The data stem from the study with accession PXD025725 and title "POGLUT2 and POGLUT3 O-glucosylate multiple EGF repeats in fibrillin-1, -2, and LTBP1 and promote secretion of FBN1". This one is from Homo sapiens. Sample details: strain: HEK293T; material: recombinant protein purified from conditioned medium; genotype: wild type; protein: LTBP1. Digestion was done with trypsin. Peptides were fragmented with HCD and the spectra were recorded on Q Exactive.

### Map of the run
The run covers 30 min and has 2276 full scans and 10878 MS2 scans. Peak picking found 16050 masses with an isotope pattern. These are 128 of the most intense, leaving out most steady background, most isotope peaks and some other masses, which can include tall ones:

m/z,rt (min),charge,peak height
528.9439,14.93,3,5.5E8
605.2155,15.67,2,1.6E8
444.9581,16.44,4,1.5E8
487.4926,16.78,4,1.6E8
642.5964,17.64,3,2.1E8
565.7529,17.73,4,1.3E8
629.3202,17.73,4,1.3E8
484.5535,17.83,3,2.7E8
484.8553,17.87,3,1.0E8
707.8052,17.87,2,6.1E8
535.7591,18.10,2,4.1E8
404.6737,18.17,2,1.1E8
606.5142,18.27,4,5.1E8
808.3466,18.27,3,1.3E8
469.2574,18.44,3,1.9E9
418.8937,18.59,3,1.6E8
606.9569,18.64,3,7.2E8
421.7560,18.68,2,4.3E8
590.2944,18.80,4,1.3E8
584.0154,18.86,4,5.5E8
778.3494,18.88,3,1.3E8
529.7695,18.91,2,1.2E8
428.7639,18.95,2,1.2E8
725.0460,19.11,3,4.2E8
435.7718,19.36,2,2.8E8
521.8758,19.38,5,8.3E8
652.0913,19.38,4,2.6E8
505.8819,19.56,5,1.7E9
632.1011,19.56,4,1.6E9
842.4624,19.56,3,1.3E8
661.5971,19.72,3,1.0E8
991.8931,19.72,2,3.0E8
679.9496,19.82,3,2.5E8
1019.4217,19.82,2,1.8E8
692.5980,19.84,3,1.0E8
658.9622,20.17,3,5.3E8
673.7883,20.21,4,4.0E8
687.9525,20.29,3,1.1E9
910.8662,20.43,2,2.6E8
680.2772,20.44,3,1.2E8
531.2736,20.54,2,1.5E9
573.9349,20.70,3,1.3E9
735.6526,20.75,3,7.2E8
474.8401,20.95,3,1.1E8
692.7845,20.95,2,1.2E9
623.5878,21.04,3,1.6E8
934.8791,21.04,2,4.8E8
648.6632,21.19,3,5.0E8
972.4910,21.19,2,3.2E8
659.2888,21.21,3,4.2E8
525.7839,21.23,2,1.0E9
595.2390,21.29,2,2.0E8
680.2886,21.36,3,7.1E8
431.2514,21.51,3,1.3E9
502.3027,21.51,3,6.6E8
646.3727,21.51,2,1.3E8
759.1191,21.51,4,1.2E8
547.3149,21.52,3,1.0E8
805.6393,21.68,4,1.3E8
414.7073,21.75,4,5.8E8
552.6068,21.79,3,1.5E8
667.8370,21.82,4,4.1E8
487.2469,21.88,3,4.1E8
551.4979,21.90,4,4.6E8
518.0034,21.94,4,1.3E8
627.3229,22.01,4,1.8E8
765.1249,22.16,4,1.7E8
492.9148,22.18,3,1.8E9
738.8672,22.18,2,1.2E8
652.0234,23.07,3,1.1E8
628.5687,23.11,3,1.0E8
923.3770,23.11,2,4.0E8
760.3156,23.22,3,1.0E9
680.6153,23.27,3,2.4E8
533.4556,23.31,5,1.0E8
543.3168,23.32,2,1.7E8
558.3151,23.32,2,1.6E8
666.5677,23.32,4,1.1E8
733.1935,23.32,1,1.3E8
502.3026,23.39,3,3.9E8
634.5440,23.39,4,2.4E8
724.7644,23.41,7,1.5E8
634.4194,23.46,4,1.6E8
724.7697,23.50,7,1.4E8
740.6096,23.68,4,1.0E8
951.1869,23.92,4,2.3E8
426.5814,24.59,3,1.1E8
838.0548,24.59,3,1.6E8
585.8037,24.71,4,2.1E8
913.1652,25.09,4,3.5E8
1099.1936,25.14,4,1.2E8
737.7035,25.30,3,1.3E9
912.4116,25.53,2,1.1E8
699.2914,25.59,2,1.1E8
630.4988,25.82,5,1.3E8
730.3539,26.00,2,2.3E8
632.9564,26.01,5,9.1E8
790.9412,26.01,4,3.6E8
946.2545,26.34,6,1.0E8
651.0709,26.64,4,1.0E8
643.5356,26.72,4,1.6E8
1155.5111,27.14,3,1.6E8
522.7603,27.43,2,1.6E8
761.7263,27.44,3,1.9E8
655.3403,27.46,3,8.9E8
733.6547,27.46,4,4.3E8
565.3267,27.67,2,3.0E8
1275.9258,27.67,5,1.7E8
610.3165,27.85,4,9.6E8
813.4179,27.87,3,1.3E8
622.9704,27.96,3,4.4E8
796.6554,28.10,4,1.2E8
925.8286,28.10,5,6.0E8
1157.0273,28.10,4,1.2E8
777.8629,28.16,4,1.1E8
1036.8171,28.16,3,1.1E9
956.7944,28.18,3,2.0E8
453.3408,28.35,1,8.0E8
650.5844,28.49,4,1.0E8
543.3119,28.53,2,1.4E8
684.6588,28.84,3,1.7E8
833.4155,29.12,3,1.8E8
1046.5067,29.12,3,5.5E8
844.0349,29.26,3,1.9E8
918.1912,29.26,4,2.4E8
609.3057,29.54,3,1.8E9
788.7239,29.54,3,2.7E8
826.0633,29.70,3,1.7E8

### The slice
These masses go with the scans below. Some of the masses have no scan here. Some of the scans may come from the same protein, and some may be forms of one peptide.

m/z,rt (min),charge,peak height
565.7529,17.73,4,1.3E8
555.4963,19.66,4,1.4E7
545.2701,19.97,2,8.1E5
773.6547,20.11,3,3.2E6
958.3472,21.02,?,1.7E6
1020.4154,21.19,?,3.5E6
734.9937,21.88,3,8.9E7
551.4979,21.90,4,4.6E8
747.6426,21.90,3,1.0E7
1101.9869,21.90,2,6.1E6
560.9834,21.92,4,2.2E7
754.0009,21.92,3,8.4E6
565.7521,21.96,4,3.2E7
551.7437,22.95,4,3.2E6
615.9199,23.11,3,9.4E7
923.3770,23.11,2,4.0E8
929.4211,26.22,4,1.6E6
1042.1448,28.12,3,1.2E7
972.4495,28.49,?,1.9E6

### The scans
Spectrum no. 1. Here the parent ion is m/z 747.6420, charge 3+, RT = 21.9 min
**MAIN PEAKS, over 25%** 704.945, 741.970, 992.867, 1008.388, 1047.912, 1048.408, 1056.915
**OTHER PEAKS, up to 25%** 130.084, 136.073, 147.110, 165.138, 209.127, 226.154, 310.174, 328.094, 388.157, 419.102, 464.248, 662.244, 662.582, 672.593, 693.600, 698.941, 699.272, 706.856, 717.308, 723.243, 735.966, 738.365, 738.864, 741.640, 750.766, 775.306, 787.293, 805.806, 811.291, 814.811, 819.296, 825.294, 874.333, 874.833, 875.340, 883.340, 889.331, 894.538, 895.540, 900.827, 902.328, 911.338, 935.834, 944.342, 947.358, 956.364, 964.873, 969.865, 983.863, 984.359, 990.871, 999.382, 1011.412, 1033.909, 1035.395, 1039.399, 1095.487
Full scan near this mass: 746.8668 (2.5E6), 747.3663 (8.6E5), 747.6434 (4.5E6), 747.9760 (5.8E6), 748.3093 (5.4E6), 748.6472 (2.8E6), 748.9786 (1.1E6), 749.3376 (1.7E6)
Best candidate: no peptide assigned

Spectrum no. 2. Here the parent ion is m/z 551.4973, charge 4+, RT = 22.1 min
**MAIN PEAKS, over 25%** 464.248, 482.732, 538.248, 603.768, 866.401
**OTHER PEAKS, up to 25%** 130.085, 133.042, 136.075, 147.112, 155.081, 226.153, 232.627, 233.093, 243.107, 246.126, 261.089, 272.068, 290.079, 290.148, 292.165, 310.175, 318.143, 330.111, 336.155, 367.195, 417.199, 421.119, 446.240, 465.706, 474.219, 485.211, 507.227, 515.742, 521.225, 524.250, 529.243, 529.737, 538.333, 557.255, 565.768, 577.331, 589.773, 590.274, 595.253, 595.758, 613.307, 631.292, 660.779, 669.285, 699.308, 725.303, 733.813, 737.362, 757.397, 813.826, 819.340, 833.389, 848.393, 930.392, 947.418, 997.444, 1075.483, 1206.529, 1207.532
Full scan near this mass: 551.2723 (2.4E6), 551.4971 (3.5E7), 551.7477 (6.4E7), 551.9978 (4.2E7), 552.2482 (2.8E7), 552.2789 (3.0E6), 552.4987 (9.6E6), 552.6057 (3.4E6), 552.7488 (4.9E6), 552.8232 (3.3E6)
Best candidate: KPSYHGYNQMMEC(cam)LPGYK - 0.99
Source protein: Latent-transforming growth factor beta-binding protein 1 (LTBP1, Q14766)
Identified fragments: {"464.248": "y4", "538.248": "b9 2+", "603.768": "b10 2+", "866.401": "y7", "474.219": "b8 2+", "737.362": "y6", "529.737": "b9-NH3 2+", "997.444": "y8", "367.195": "y3", "577.331": "y5", "318.143": "int PGY", "669.285": "b11 2+", "133.042": "immonium C(cam)", "155.081": "int PG", "136.075": "immonium Y", "310.175": "y2", "232.627": "y4 2+", "848.393": "y7-H2O", "733.813": "b12 2+", "595.758": "b10-NH3 2+ iso1", "1075.483": "b9", "529.243": "b9-H2O 2+", "595.253": "b10-NH3 2+", "147.112": "y1", "613.307": "b5", "446.240": "y4-H2O", "417.199": "b7 2+", "261.089": "int ME", "272.068": "int EC(cam)-H2O", "725.303": "b12-NH3 2+", "465.706": "b8-NH3 2+", "660.779": "b11-NH3 2+", "1207.532": "b10 iso1", "290.079": "int EC(cam)", "421.119": "int MEC(cam)", "243.107": "int NQ", "233.093": "int ME-CO", "833.389": "b7", "292.165": "y2-H2O", "226.153": "b2", "130.085": "y1-NH3", "1206.529": "b10", "485.211": "int PSYH", "813.826": "b13 2+"}

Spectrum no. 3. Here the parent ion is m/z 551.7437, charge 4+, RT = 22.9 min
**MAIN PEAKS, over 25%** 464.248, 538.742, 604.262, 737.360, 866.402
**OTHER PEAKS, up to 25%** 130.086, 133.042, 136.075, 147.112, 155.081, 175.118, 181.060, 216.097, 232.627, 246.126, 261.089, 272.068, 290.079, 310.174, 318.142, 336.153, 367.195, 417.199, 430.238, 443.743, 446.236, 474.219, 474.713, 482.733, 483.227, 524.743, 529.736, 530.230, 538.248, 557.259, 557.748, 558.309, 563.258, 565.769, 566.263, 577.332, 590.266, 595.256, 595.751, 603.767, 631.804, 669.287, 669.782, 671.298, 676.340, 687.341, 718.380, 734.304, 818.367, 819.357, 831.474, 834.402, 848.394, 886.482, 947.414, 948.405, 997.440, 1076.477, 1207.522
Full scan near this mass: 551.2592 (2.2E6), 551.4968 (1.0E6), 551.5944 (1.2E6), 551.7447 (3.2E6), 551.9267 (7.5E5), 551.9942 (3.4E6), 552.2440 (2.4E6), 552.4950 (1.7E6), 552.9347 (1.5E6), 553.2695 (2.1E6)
Relative to scan 2, the neutral mass is about 0.99 Da heavier. The peaks in common include that scan's y2, y3, y4, y4 2+, y5, y6, y7 and y8. Moved by the same mass, divided by the ion's charge: scan 2's b8 2+ to 474.713, b9 to 1076.477, b9 2+ to 538.742, b10 to 1207.522, b10 2+ to 604.262.
Best candidate: KPSYHGYN(deam)QMMEC(cam)LPGYK - 0.95
Source protein: Latent-transforming growth factor beta-binding protein 1 (LTBP1, Q14766)
Identified fragments: {"464.248": "y4", "538.742": "b9 2+", "604.262": "b10 2+", "866.402": "y7", "737.360": "y6", "474.713": "b8 2+", "577.332": "y5", "136.075": "immonium Y", "367.195": "y3", "155.081": "int PG", "530.230": "b9-NH3 2+", "133.042": "immonium C(cam)", "318.142": "int PGY", "310.174": "y2", "669.782": "b11 2+", "232.627": "y4 2+", "997.440": "y8", "529.736": "b9-H2O 2+", "848.394": "y7-H2O", "1076.477": "b9", "147.112": "y1", "734.304": "b12 2+", "595.751": "b10-NH3 2+", "446.236": "y4-H2O", "261.089": "int ME", "1207.522": "b10", "417.199": "b7 2+", "130.086": "y1-NH3", "272.068": "int EC(cam)-H2O", "595.256": "b10-H2O 2+", "290.079": "int EC(cam)"}

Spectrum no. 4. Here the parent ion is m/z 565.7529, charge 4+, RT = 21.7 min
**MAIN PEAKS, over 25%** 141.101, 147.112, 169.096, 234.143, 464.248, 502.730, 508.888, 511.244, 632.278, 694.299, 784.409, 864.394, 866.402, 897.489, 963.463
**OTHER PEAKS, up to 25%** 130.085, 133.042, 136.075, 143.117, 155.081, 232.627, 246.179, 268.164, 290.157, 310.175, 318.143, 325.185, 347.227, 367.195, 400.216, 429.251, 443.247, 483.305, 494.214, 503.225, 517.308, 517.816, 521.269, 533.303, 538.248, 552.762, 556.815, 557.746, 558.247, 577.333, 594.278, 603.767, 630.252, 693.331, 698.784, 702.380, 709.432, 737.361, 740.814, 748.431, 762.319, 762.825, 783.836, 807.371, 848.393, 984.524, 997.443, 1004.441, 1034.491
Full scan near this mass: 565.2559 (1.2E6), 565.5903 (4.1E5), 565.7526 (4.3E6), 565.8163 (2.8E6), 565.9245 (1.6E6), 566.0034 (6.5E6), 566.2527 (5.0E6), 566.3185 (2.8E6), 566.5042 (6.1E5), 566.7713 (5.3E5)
Best candidate: (cam)-KPSYHGYNQMMEC(cam)LPGYK - 0.45; or K(cam)PSYHGYNQMMEC(cam)LPGYK - 0.10; or KPSYH(cam)GYNQMMEC(cam)LPGYK - 0.10
Source protein: Latent-transforming growth factor beta-binding protein 1 (LTBP1, Q14766), if the peptide is right
Identified fragments for the first candidate: {"464.248": "y4", "632.278": "b10 2+", "147.112": "y1", "502.730": "b8 2+", "866.402": "y7", "762.825": "b12 2+ iso1", "737.361": "y6", "494.214": "b8-NH3 2+", "558.247": "b9-NH3 2+", "136.075": "immonium Y", "997.443": "y8", "130.085": "y1-NH3", "367.195": "y3", "133.042": "immonium C(cam)", "762.319": "b12 2+", "577.333": "y5", "310.175": "y2", "268.164": "int LPG", "318.143": "int PGY", "232.627": "y4 2+", "848.393": "y7-H2O"}

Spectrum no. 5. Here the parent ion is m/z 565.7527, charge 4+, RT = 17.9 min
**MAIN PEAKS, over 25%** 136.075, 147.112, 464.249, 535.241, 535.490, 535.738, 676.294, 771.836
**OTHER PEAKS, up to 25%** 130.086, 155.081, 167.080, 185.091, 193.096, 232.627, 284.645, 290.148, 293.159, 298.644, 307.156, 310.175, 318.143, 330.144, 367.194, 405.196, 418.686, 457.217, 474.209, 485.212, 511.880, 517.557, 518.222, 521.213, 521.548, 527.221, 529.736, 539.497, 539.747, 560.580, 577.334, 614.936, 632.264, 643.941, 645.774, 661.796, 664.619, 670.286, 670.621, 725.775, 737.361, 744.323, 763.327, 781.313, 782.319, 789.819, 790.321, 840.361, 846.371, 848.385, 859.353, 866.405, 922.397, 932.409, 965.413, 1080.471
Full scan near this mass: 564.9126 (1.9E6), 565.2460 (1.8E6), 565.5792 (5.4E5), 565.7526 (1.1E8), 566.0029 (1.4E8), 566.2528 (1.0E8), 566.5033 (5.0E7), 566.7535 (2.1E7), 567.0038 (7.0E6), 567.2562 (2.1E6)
Best candidate: no reliable match

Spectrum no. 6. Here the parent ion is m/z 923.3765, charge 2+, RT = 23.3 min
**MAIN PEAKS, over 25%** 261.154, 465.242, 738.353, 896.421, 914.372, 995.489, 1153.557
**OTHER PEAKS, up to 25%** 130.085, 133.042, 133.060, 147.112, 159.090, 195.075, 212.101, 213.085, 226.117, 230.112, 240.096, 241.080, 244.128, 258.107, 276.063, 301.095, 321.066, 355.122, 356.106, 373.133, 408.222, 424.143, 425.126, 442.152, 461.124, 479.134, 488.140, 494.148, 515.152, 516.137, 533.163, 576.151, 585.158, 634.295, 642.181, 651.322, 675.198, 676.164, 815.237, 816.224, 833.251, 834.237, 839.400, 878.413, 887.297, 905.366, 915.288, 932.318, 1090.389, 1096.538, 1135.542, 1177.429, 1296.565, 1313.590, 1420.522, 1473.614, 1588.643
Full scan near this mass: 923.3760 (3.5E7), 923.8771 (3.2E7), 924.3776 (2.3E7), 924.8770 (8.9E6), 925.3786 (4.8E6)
Best candidate: QEDC(cam)C(cam)GTVGTSWGFNK - 0.99
Source protein: Latent-transforming growth factor beta-binding protein 1 (LTBP1, Q14766)
Identified fragments: {"896.421": "y8", "465.242": "y4", "914.372": "precursor-H2O 2+", "1153.557": "y11", "995.489": "y9", "738.353": "y6", "261.154": "y2", "651.322": "y5", "373.133": "b3", "1313.590": "y12", "1588.643": "y14", "356.106": "b3-NH3", "1096.538": "y10", "516.137": "b4-NH3", "839.400": "y7", "241.080": "b2-NH3", "230.112": "a2", "533.163": "b4", "408.222": "y3", "258.107": "b2", "355.122": "b3-H2O", "133.042": "immonium C(cam)", "932.318": "b8-H2O", "834.237": "b7-NH3", "1473.614": "y13", "515.152": "b4-H2O", "244.128": "y2-NH3", "833.251": "b7-H2O", "240.096": "b2-H2O", "1135.542": "y11-H2O", "147.112": "y1", "878.413": "y8-H2O", "676.164": "b5-NH3", "276.063": "int DC(cam)", "1420.522": "b13-H2O", "159.090": "immonium W", "130.085": "y1-NH3", "1090.389": "b10-H2O", "321.066": "int C(cam)C(cam)", "1296.565": "y12-NH3", "634.295": "y5-NH3", "1177.429": "b11-H2O", "479.134": "int C(cam)C(cam)GT"}

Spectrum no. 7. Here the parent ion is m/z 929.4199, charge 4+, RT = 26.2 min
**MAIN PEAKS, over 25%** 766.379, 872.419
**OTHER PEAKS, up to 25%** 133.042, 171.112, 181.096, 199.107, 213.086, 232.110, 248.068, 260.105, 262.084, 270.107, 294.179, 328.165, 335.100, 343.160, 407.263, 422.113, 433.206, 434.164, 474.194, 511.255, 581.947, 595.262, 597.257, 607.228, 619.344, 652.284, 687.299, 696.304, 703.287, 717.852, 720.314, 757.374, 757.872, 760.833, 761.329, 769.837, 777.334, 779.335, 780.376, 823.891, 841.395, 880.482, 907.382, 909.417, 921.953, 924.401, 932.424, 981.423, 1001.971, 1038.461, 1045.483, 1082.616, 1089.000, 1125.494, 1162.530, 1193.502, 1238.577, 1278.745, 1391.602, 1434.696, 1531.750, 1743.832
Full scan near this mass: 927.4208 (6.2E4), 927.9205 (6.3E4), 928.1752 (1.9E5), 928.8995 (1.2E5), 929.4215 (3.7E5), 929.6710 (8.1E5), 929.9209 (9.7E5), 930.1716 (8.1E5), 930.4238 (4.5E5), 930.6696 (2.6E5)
Best candidate: C(cam)TC(cam)K(cam)IGFGPDPTFSSC(cam)VPDPPVISEEKGPC(cam)YR - 0.85
Source protein: Latent-transforming growth factor beta-binding protein 1 (LTBP1, Q14766)
Identified fragments: {"766.379": "y13 2+", "872.419": "y15 2+", "1193.502": "b10", "1531.750": "y13", "720.314": "b5", "924.401": "b7", "652.284": "y5", "1125.494": "y9", "213.086": "int PD", "921.953": "y16 2+", "1089.000": "y19 2+", "1743.832": "y15", "597.257": "b10 2+", "687.299": "b12-H2O 2+", "717.852": "y12 2+", "1238.577": "y10", "270.107": "int GPD", "981.423": "b8", "1045.483": "y18 2+", "1434.696": "y12", "511.255": "y13 3+", "607.228": "b4", "133.042": "a1", "761.329": "b13-NH3 2+", "777.334": "b6", "780.376": "y6", "232.110": "int C(cam)V-CO", "294.179": "int PPV", "199.107": "int PT", "909.417": "y7", "1001.971": "y17 2+", "823.891": "y14 2+", "181.096": "int PT-H2O", "595.262": "y4", "696.304": "b12 2+", "757.872": "y13-NH3 2+", "248.068": "int SC(cam)", "407.263": "int PPVI", "335.100": "int SSC(cam)", "757.374": "y13-H2O 2+", "760.833": "b13-H2O 2+", "581.947": "y15 3+", "262.084": "b2", "841.395": "y22 3+", "1038.461": "y8", "433.206": "int PTFS", "1162.530": "y20 2+", "422.113": "b3", "260.105": "int C(cam)V", "1391.602": "b12", "171.112": "int IG", "907.382": "b7-NH3", "769.837": "b13 2+", "619.344": "int PDPPVI", "703.287": "b5-NH3"}

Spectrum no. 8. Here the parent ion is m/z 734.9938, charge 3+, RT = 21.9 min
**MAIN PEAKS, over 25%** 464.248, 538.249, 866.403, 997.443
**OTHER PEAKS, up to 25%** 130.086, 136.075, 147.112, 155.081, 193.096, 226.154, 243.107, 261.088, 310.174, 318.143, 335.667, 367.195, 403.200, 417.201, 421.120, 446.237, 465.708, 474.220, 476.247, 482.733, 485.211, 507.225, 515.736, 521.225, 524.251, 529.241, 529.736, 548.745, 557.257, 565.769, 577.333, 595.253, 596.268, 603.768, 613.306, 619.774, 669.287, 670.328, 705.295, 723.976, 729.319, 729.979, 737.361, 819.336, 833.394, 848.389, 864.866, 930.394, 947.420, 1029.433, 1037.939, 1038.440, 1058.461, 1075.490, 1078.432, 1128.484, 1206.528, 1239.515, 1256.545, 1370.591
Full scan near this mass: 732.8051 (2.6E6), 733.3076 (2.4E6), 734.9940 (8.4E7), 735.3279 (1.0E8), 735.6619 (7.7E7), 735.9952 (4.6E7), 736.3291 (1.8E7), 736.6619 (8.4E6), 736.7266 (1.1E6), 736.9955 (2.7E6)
Same neutral mass as scan 2, in a different charge state and at about the same time. Recurring here: that scan's y1, y2, y3, y4, y5, y6, y7 and y8.
Best candidate: KPSYHGYNQMMEC(cam)LPGYK - 0.99
Source protein: Latent-transforming growth factor beta-binding protein 1 (LTBP1, Q14766)
Identified fragments: {"464.248": "y4", "997.443": "y8", "538.249": "b9 2+", "866.403": "y7", "737.361": "y6", "1128.484": "y9", "474.220": "b8 2+", "529.736": "b9-NH3 2+", "603.768": "b10 2+", "136.075": "immonium Y", "577.333": "y5", "1038.440": "y17 2+ iso1", "1075.490": "b9", "613.306": "b5", "310.174": "y2", "367.195": "y3", "595.253": "b10-NH3 2+", "318.143": "int PGY", "848.389": "y7-H2O", "669.287": "b11 2+", "670.328": "b6", "833.394": "b7", "465.708": "b8-NH3 2+", "1037.939": "y17 2+", "1206.528": "b10", "226.154": "b2", "421.120": "int MEC(cam)", "147.112": "y1", "155.081": "int PG", "1029.433": "y17-NH3 2+", "335.667": "b6 2+", "485.211": "int PSYH", "446.237": "y4-H2O", "1239.515": "y10-NH3", "243.107": "int NQ", "261.088": "int ME", "417.201": "b7 2+", "1370.591": "y11", "1058.461": "b9-NH3", "130.086": "y1-NH3", "619.774": "y10-H2O 2+", "476.247": "b4", "529.241": "b9-H2O 2+", "1256.545": "y10", "705.295": "int PSYHGY", "729.319": "precursor-NH3 3+"}

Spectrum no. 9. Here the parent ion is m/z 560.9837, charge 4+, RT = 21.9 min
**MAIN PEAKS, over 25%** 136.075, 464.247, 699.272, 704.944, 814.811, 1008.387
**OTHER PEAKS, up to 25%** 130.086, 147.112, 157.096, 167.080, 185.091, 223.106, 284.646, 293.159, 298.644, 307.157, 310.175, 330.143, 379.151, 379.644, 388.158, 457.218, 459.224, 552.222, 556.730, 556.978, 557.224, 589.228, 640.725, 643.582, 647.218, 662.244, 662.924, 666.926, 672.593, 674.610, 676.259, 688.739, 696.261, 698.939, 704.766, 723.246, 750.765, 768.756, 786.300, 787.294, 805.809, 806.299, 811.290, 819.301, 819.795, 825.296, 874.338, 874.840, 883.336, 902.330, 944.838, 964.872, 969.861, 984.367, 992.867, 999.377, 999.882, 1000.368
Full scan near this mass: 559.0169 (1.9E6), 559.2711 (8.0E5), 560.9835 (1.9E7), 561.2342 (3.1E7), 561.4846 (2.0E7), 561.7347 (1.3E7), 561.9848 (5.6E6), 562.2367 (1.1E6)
Relative to scan 2, the neutral mass is about 37.95 Da heavier. Shared peaks include scan 2's y1, y2 and y4.
Best candidate: KPSYHGYNQMMEC(cam)LPGYK + a calcium ion in place of two protons (+37.947 Da) (site open) - 0.90
Source protein: Latent-transforming growth factor beta-binding protein 1 (LTBP1, Q14766)
Identified fragments: {"704.944": "y17 3+", "814.811": "y13 2+", "136.075": "immonium Y", "699.272": "b17 3+ iso1", "464.247": "y4", "1008.387": "y16 2+", "883.336": "y14 2+", "388.158": "int SYH", "806.299": "y13-NH3 2+", "672.593": "y16 3+", "698.939": "b17 3+", "185.091": "int PS", "964.872": "y15 2+", "999.882": "y16-NH3 2+", "157.096": "b3 2+", "147.112": "y1", "805.809": "y13-H2O 2+", "130.086": "y1-NH3", "556.978": "precursor-NH3 4+ iso1", "874.840": "y14-H2O 2+ iso1", "589.228": "y14 3+", "298.644": "b5-NH3 2+", "786.300": "y12 2+", "557.224": "precursor-NH3 4+ iso2", "704.766": "y11 2+", "556.730": "precursor-NH3 4+", "999.377": "y16-H2O 2+", "643.582": "y15 3+", "167.080": "int PS-H2O", "307.157": "b5 2+", "696.261": "y11-NH3 2+", "459.224": "b4-NH3", "310.175": "y2", "874.338": "y14-H2O 2+"}

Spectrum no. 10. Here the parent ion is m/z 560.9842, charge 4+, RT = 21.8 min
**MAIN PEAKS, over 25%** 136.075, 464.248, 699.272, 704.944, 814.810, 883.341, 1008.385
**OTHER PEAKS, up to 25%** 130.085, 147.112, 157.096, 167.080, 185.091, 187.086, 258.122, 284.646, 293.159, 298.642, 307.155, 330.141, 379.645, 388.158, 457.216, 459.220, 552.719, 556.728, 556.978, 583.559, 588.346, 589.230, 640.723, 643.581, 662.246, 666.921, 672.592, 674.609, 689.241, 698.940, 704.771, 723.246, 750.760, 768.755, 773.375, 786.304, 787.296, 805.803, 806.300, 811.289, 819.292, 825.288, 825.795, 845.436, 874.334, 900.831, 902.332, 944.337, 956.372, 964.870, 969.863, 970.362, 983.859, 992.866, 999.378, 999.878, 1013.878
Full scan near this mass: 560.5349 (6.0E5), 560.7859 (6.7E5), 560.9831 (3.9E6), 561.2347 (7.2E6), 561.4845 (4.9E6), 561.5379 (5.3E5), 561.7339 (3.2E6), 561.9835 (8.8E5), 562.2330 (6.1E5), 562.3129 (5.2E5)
The same precursor as scan 9 and at about the same time. Shared peaks include scan 9's y13 2+, y14 2+, y14 3+, y15 2+, y15 3+, y16 2+, y16 3+ and y17 3+.
Best candidate: KPSYHGYNQMMEC(cam)LPGYK, carrying a calcium ion in place of two protons (+37.947 Da) at an undetermined site - 0.90
Source protein: Latent-transforming growth factor beta-binding protein 1 (LTBP1, Q14766)
Identified fragments: {"704.944": "y17 3+", "814.810": "y13 2+", "699.272": "b17 3+ iso1", "136.075": "immonium Y", "464.248": "y4", "1008.385": "y16 2+", "883.341": "y14 2+", "556.978": "precursor-NH3 4+ iso1", "388.158": "int SYH", "672.592": "y16 3+", "806.300": "y13-NH3 2+", "698.940": "b17 3+", "589.230": "y14 3+", "185.091": "int PS", "964.870": "y15 2+", "704.771": "y11 2+", "999.878": "y16-NH3 2+", "147.112": "y1", "556.728": "precursor-NH3 4+", "157.096": "b3 2+", "805.803": "y13-H2O 2+", "786.304": "y12 2+", "874.334": "y14-H2O 2+", "130.085": "y1-NH3", "999.378": "y16-H2O 2+", "307.155": "b5 2+", "643.581": "y15 3+", "298.642": "b5-NH3 2+", "459.220": "b4-NH3", "167.080": "int PS-H2O"}

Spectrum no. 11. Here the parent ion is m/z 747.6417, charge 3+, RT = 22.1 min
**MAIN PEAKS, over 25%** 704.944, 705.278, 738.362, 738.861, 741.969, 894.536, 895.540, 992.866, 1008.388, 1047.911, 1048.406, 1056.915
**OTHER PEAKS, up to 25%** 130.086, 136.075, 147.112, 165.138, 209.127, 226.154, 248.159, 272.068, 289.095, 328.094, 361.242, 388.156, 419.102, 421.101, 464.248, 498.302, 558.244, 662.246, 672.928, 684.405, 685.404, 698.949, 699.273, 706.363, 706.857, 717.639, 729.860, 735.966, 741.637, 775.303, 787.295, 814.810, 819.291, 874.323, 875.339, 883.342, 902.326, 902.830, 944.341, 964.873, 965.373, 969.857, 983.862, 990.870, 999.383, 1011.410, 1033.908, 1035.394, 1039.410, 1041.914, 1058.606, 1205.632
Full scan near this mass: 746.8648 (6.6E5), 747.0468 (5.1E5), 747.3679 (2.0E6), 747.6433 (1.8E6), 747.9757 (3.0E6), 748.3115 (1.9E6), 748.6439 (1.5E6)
Same neutral mass and time as scan 9, whose b17 3+, y4, y13 2+, y14 2+, y15 2+, y16 2+ and y17 3+ are here too. So this is probably the same peptide, though this scan can't settle it alone.
Best candidate: no reliable match

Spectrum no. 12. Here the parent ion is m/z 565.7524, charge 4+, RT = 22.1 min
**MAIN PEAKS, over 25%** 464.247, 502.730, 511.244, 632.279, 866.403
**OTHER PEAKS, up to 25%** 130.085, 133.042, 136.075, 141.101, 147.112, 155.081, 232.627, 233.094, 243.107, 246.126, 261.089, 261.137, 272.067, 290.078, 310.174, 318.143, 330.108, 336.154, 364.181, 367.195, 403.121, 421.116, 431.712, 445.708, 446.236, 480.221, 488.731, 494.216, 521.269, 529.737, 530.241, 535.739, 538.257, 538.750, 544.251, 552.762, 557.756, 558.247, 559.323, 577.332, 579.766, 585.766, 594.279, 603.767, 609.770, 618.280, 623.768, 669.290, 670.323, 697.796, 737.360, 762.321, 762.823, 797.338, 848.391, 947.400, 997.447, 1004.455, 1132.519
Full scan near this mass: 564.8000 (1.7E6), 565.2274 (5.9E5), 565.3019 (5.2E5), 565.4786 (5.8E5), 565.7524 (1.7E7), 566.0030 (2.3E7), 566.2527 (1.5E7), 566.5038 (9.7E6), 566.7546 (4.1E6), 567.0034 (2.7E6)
Best candidate: (cam)-KPSYHGYNQMMEC(cam)LPGYK - 0.40; or KPSYH(cam)GYNQMMEC(cam)LPGYK - 0.20; or K(cam)PSYHGYNQMMEC(cam)LPGYK - 0.10
Source protein: Latent-transforming growth factor beta-binding protein 1 (LTBP1, Q14766), if the peptide is right
Identified fragments for the first candidate: {"464.247": "y4", "502.730": "b8 2+", "632.279": "b10 2+", "866.403": "y7", "737.360": "y6", "997.447": "y8", "558.247": "b9-NH3 2+", "577.332": "y5", "136.075": "immonium Y", "367.195": "y3", "133.042": "immonium C(cam)", "318.143": "int PGY", "155.081": "int PG", "310.174": "y2", "1004.455": "b8", "947.400": "b15 2+", "272.067": "int EC(cam)-H2O", "848.391": "y7-H2O", "147.112": "y1", "697.796": "b11 2+", "623.768": "b10-NH3 2+", "232.627": "y4 2+", "670.323": "b5", "762.823": "b12 2+ iso1", "445.708": "b7 2+", "446.236": "y4-H2O", "261.089": "int ME", "494.216": "b8-NH3 2+", "557.756": "b9-H2O 2+", "243.107": "int NQ", "130.085": "y1-NH3", "762.321": "b12 2+", "421.116": "int MEC(cam)", "364.181": "b6 2+", "1132.519": "b9", "290.078": "int EC(cam)", "233.094": "int ME-CO"}

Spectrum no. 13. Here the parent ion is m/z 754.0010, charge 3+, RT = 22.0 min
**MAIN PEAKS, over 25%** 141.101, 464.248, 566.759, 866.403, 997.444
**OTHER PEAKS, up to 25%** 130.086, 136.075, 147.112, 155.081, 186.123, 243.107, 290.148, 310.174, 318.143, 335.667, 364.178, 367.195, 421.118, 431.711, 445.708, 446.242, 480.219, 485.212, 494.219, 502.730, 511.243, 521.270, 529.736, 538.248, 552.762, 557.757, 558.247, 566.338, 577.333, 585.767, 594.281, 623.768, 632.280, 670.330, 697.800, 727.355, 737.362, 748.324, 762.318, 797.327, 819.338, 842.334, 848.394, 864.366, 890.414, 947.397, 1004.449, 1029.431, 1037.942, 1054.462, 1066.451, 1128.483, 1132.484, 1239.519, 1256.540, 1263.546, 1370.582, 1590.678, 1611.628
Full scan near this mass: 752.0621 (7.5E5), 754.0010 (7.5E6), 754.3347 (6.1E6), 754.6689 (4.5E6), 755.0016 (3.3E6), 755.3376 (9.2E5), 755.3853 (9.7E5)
Relative to scan 2, this peptide measures about 57.02 Da heavier. Shared peaks include that scan's y1, y2, y3, y4, y5, y6, y7 and y8. Shifted by that mass, divided by the ion's charge: that scan's b5 to 670.330, b7 to 890.414, b7 2+ to 445.708, b8 2+ to 502.730, b9 2+ to 566.759.
Best candidate: (cam)-KPSYHGYNQMMEC(cam)LPGYK - 0.75; or K(cam)PSYHGYNQMMEC(cam)LPGYK - 0.15
Source protein: Latent-transforming growth factor beta-binding protein 1 (LTBP1, Q14766)
Identified fragments for the first candidate: {"464.248": "y4", "566.759": "b9 2+", "997.444": "y8", "866.403": "y7", "1128.483": "y9", "502.730": "b8 2+", "737.362": "y6", "1037.942": "y17 2+", "632.280": "b10 2+", "558.247": "b9-NH3 2+", "136.075": "immonium Y", "364.178": "b6 2+", "1004.449": "b8", "670.330": "b5", "577.333": "y5", "367.195": "y3", "318.143": "int PGY", "947.397": "b15 2+", "748.324": "precursor-NH3 3+", "1029.431": "y17-NH3 2+", "310.174": "y2", "890.414": "b7", "623.768": "b10-NH3 2+", "1370.582": "y11", "762.318": "b12 2+", "147.112": "y1", "697.800": "b11 2+", "445.708": "b7 2+", "848.394": "y7-H2O", "485.212": "int PSYH", "842.334": "b13 2+", "1590.678": "y13", "1239.519": "y10-NH3", "421.118": "int MEC(cam)", "243.107": "int NQ", "727.355": "b6", "155.081": "int PG", "335.667": "b5 2+", "1256.540": "y10", "130.086": "y1-NH3", "186.123": "b1", "864.366": "y14 2+", "494.219": "b8-NH3 2+", "557.757": "b9-H2O 2+", "1263.546": "b10"}

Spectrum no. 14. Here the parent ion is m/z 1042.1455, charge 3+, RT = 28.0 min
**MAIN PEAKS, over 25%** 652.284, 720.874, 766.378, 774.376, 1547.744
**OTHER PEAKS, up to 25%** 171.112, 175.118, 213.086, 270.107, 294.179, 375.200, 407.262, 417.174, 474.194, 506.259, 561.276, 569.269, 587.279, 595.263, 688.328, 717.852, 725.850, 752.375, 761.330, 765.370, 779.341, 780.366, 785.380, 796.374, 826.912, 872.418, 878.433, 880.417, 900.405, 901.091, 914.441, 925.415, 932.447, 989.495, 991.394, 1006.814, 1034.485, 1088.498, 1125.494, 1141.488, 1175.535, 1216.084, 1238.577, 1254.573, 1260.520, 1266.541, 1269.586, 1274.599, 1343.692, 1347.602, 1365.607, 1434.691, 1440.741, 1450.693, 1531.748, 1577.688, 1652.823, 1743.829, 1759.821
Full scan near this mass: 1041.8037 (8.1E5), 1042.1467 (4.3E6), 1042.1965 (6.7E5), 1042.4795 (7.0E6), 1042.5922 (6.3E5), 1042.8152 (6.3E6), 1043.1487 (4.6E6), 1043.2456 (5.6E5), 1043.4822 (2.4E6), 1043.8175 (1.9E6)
Best candidate: unidentified

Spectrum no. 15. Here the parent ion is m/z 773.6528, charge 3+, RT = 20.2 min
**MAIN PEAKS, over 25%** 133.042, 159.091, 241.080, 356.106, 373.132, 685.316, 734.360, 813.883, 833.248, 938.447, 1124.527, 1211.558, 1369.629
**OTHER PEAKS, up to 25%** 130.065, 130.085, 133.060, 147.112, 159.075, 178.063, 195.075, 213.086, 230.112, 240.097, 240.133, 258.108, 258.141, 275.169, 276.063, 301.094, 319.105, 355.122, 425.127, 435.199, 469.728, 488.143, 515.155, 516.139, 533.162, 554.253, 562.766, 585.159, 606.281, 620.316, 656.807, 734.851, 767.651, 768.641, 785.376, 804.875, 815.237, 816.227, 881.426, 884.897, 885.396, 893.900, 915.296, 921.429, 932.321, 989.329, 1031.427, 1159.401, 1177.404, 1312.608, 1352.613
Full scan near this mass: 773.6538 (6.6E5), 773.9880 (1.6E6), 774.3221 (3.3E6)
Against scan 6, the neutral mass is about 473.20 Da heavier. Shared peaks include that scan's b2, b3, b4 and y1. Shifted by that mass: scan 6's y2 to 734.360 (y5 here), y3 to 881.426 (y6 here), y4 to 938.447 (y7 here), y5 to 1124.527 (y8 here), y6 to 1211.558 (y9 here).
Best candidate: QEDC(cam)C(cam)GTVGTSWGFNK(cam)C(cam)QK - 0.90
Source protein: Latent-transforming growth factor beta-binding protein 1 (LTBP1, Q14766)
Identified fragments: {"938.447": "y7", "159.091": "immonium W", "685.316": "y11 2+", "1124.527": "y8", "1369.629": "y11", "1211.558": "y9", "734.360": "y5", "813.883": "y14 2+", "373.132": "b3", "133.042": "immonium C(cam)", "241.080": "b2-NH3", "356.106": "b3-NH3", "833.248": "b7-H2O", "881.426": "y6", "435.199": "y3", "606.281": "y9 2+", "230.112": "a2", "469.728": "y7 2+", "620.316": "y4", "893.900": "y15 2+", "734.851": "y12 2+", "767.651": "precursor-H2O 3+", "562.766": "y8 2+", "1031.427": "y17 2+", "932.321": "b8-H2O", "516.139": "b4-NH3", "258.108": "b2", "355.122": "b3-H2O", "258.141": "y2-NH3", "301.094": "int C(cam)GT-H2O", "885.396": "y15-NH3 2+", "785.376": "y13 2+", "147.112": "y1", "804.875": "y14-H2O 2+", "1312.608": "y10", "319.105": "int C(cam)GT", "533.162": "b4", "921.429": "y7-NH3", "275.169": "y2", "276.063": "int DC(cam)", "554.253": "y8-NH3 2+", "130.085": "y1-NH3", "656.807": "y10 2+", "240.097": "b2-H2O", "1352.613": "y11-NH3", "515.155": "b4-H2O", "159.075": "int GT", "884.897": "y15-H2O 2+"}

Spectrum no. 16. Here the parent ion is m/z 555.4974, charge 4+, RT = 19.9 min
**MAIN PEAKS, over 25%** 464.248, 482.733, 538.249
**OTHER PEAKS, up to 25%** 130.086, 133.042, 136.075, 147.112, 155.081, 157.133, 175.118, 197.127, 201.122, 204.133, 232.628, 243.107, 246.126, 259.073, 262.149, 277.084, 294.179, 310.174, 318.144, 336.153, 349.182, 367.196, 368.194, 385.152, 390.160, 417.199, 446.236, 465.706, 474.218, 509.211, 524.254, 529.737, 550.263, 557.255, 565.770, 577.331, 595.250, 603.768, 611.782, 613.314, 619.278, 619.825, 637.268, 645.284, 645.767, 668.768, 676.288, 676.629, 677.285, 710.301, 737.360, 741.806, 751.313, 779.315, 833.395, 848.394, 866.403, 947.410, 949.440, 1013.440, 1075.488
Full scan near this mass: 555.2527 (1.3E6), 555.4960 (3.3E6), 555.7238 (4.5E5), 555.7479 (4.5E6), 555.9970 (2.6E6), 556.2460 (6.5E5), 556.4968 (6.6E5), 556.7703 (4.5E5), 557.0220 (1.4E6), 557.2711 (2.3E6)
Against scan 2, this peptide measures about 16.00 Da heavier. Recurring here: scan 2's y1, y2, y3, y4, y4 2+, y5, y6 and y7. Shifted by that mass, divided by the ion's charge: that scan's b11 2+ to 677.285, b12 2+ to 741.806, y8 to 1013.440.
Best candidate: KPSYHGYNQMM(ox)EC(cam)LPGYK - 0.98
Source protein: Latent-transforming growth factor beta-binding protein 1 (LTBP1, Q14766)
Identified fragments: {"464.248": "y4", "538.249": "b9 2+", "474.218": "b8 2+", "866.403": "y7", "529.737": "b9-NH3 2+", "136.075": "immonium Y", "603.768": "b10 2+", "737.360": "y6", "133.042": "immonium C(cam)", "577.331": "y5", "677.285": "b11 2+", "147.112": "y1", "367.196": "y3", "155.081": "int PG", "318.144": "int PGY", "310.174": "y2", "232.628": "y4 2+", "741.806": "b12 2+", "949.440": "y8-CH4SO", "130.086": "y1-NH3", "1013.440": "y8", "848.394": "y7-H2O", "637.268": "b16 3+", "595.250": "b10-NH3 2+", "277.084": "int M(ox)E", "465.706": "b8-NH3 2+", "446.236": "y4-H2O", "417.199": "b7 2+", "668.768": "b11-NH3 2+", "833.395": "b7", "259.073": "int M(ox)E-H2O", "243.107": "int NQ", "1075.488": "b9"}

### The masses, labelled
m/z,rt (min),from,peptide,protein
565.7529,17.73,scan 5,unknown,-
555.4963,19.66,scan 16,KPSYHGYNQMM(ox)EC(cam)LPGYK,LTBP1
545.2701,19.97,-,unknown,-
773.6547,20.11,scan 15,QEDC(cam)C(cam)GTVGTSWGFNK(cam)C(cam)QK,LTBP1
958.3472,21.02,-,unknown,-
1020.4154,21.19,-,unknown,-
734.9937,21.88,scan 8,KPSYHGYNQMMEC(cam)LPGYK,LTBP1
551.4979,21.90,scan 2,KPSYHGYNQMMEC(cam)LPGYK,LTBP1
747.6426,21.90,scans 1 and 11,unknown,-
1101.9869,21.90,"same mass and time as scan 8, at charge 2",KPSYHGYNQMMEC(cam)LPGYK,LTBP1
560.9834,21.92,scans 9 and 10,"KPSYHGYNQMMEC(cam)LPGYK, carrying a calcium ion in place of two protons (+37.947 Da) at an undetermined site",LTBP1
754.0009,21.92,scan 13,(cam)-KPSYHGYNQMMEC(cam)LPGYK (site uncertain),LTBP1
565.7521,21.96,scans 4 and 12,(cam)-KPSYHGYNQMMEC(cam)LPGYK (only a guess),"LTBP1, if the peptide is right"
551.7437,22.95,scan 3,KPSYHGYN(deam)QMMEC(cam)LPGYK,LTBP1
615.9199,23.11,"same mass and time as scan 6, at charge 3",QEDC(cam)C(cam)GTVGTSWGFNK,LTBP1
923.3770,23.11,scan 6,QEDC(cam)C(cam)GTVGTSWGFNK,LTBP1
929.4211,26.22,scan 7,C(cam)TC(cam)K(cam)IGFGPDPTFSSC(cam)VPDPPVISEEKGPC(cam)YR,LTBP1
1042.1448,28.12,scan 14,unknown,-
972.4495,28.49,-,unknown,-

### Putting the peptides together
- Scans 2, 3, 6, 7, 8, 9, 10, 13, 15 and 16: 4 peptides of Latent-transforming growth factor beta-binding protein 1 (LTBP1, Q14766). These scans cover residues 578-596, 600-617 and 650-681 of its 1721 residues. Scans 4 and 12 may belong here too.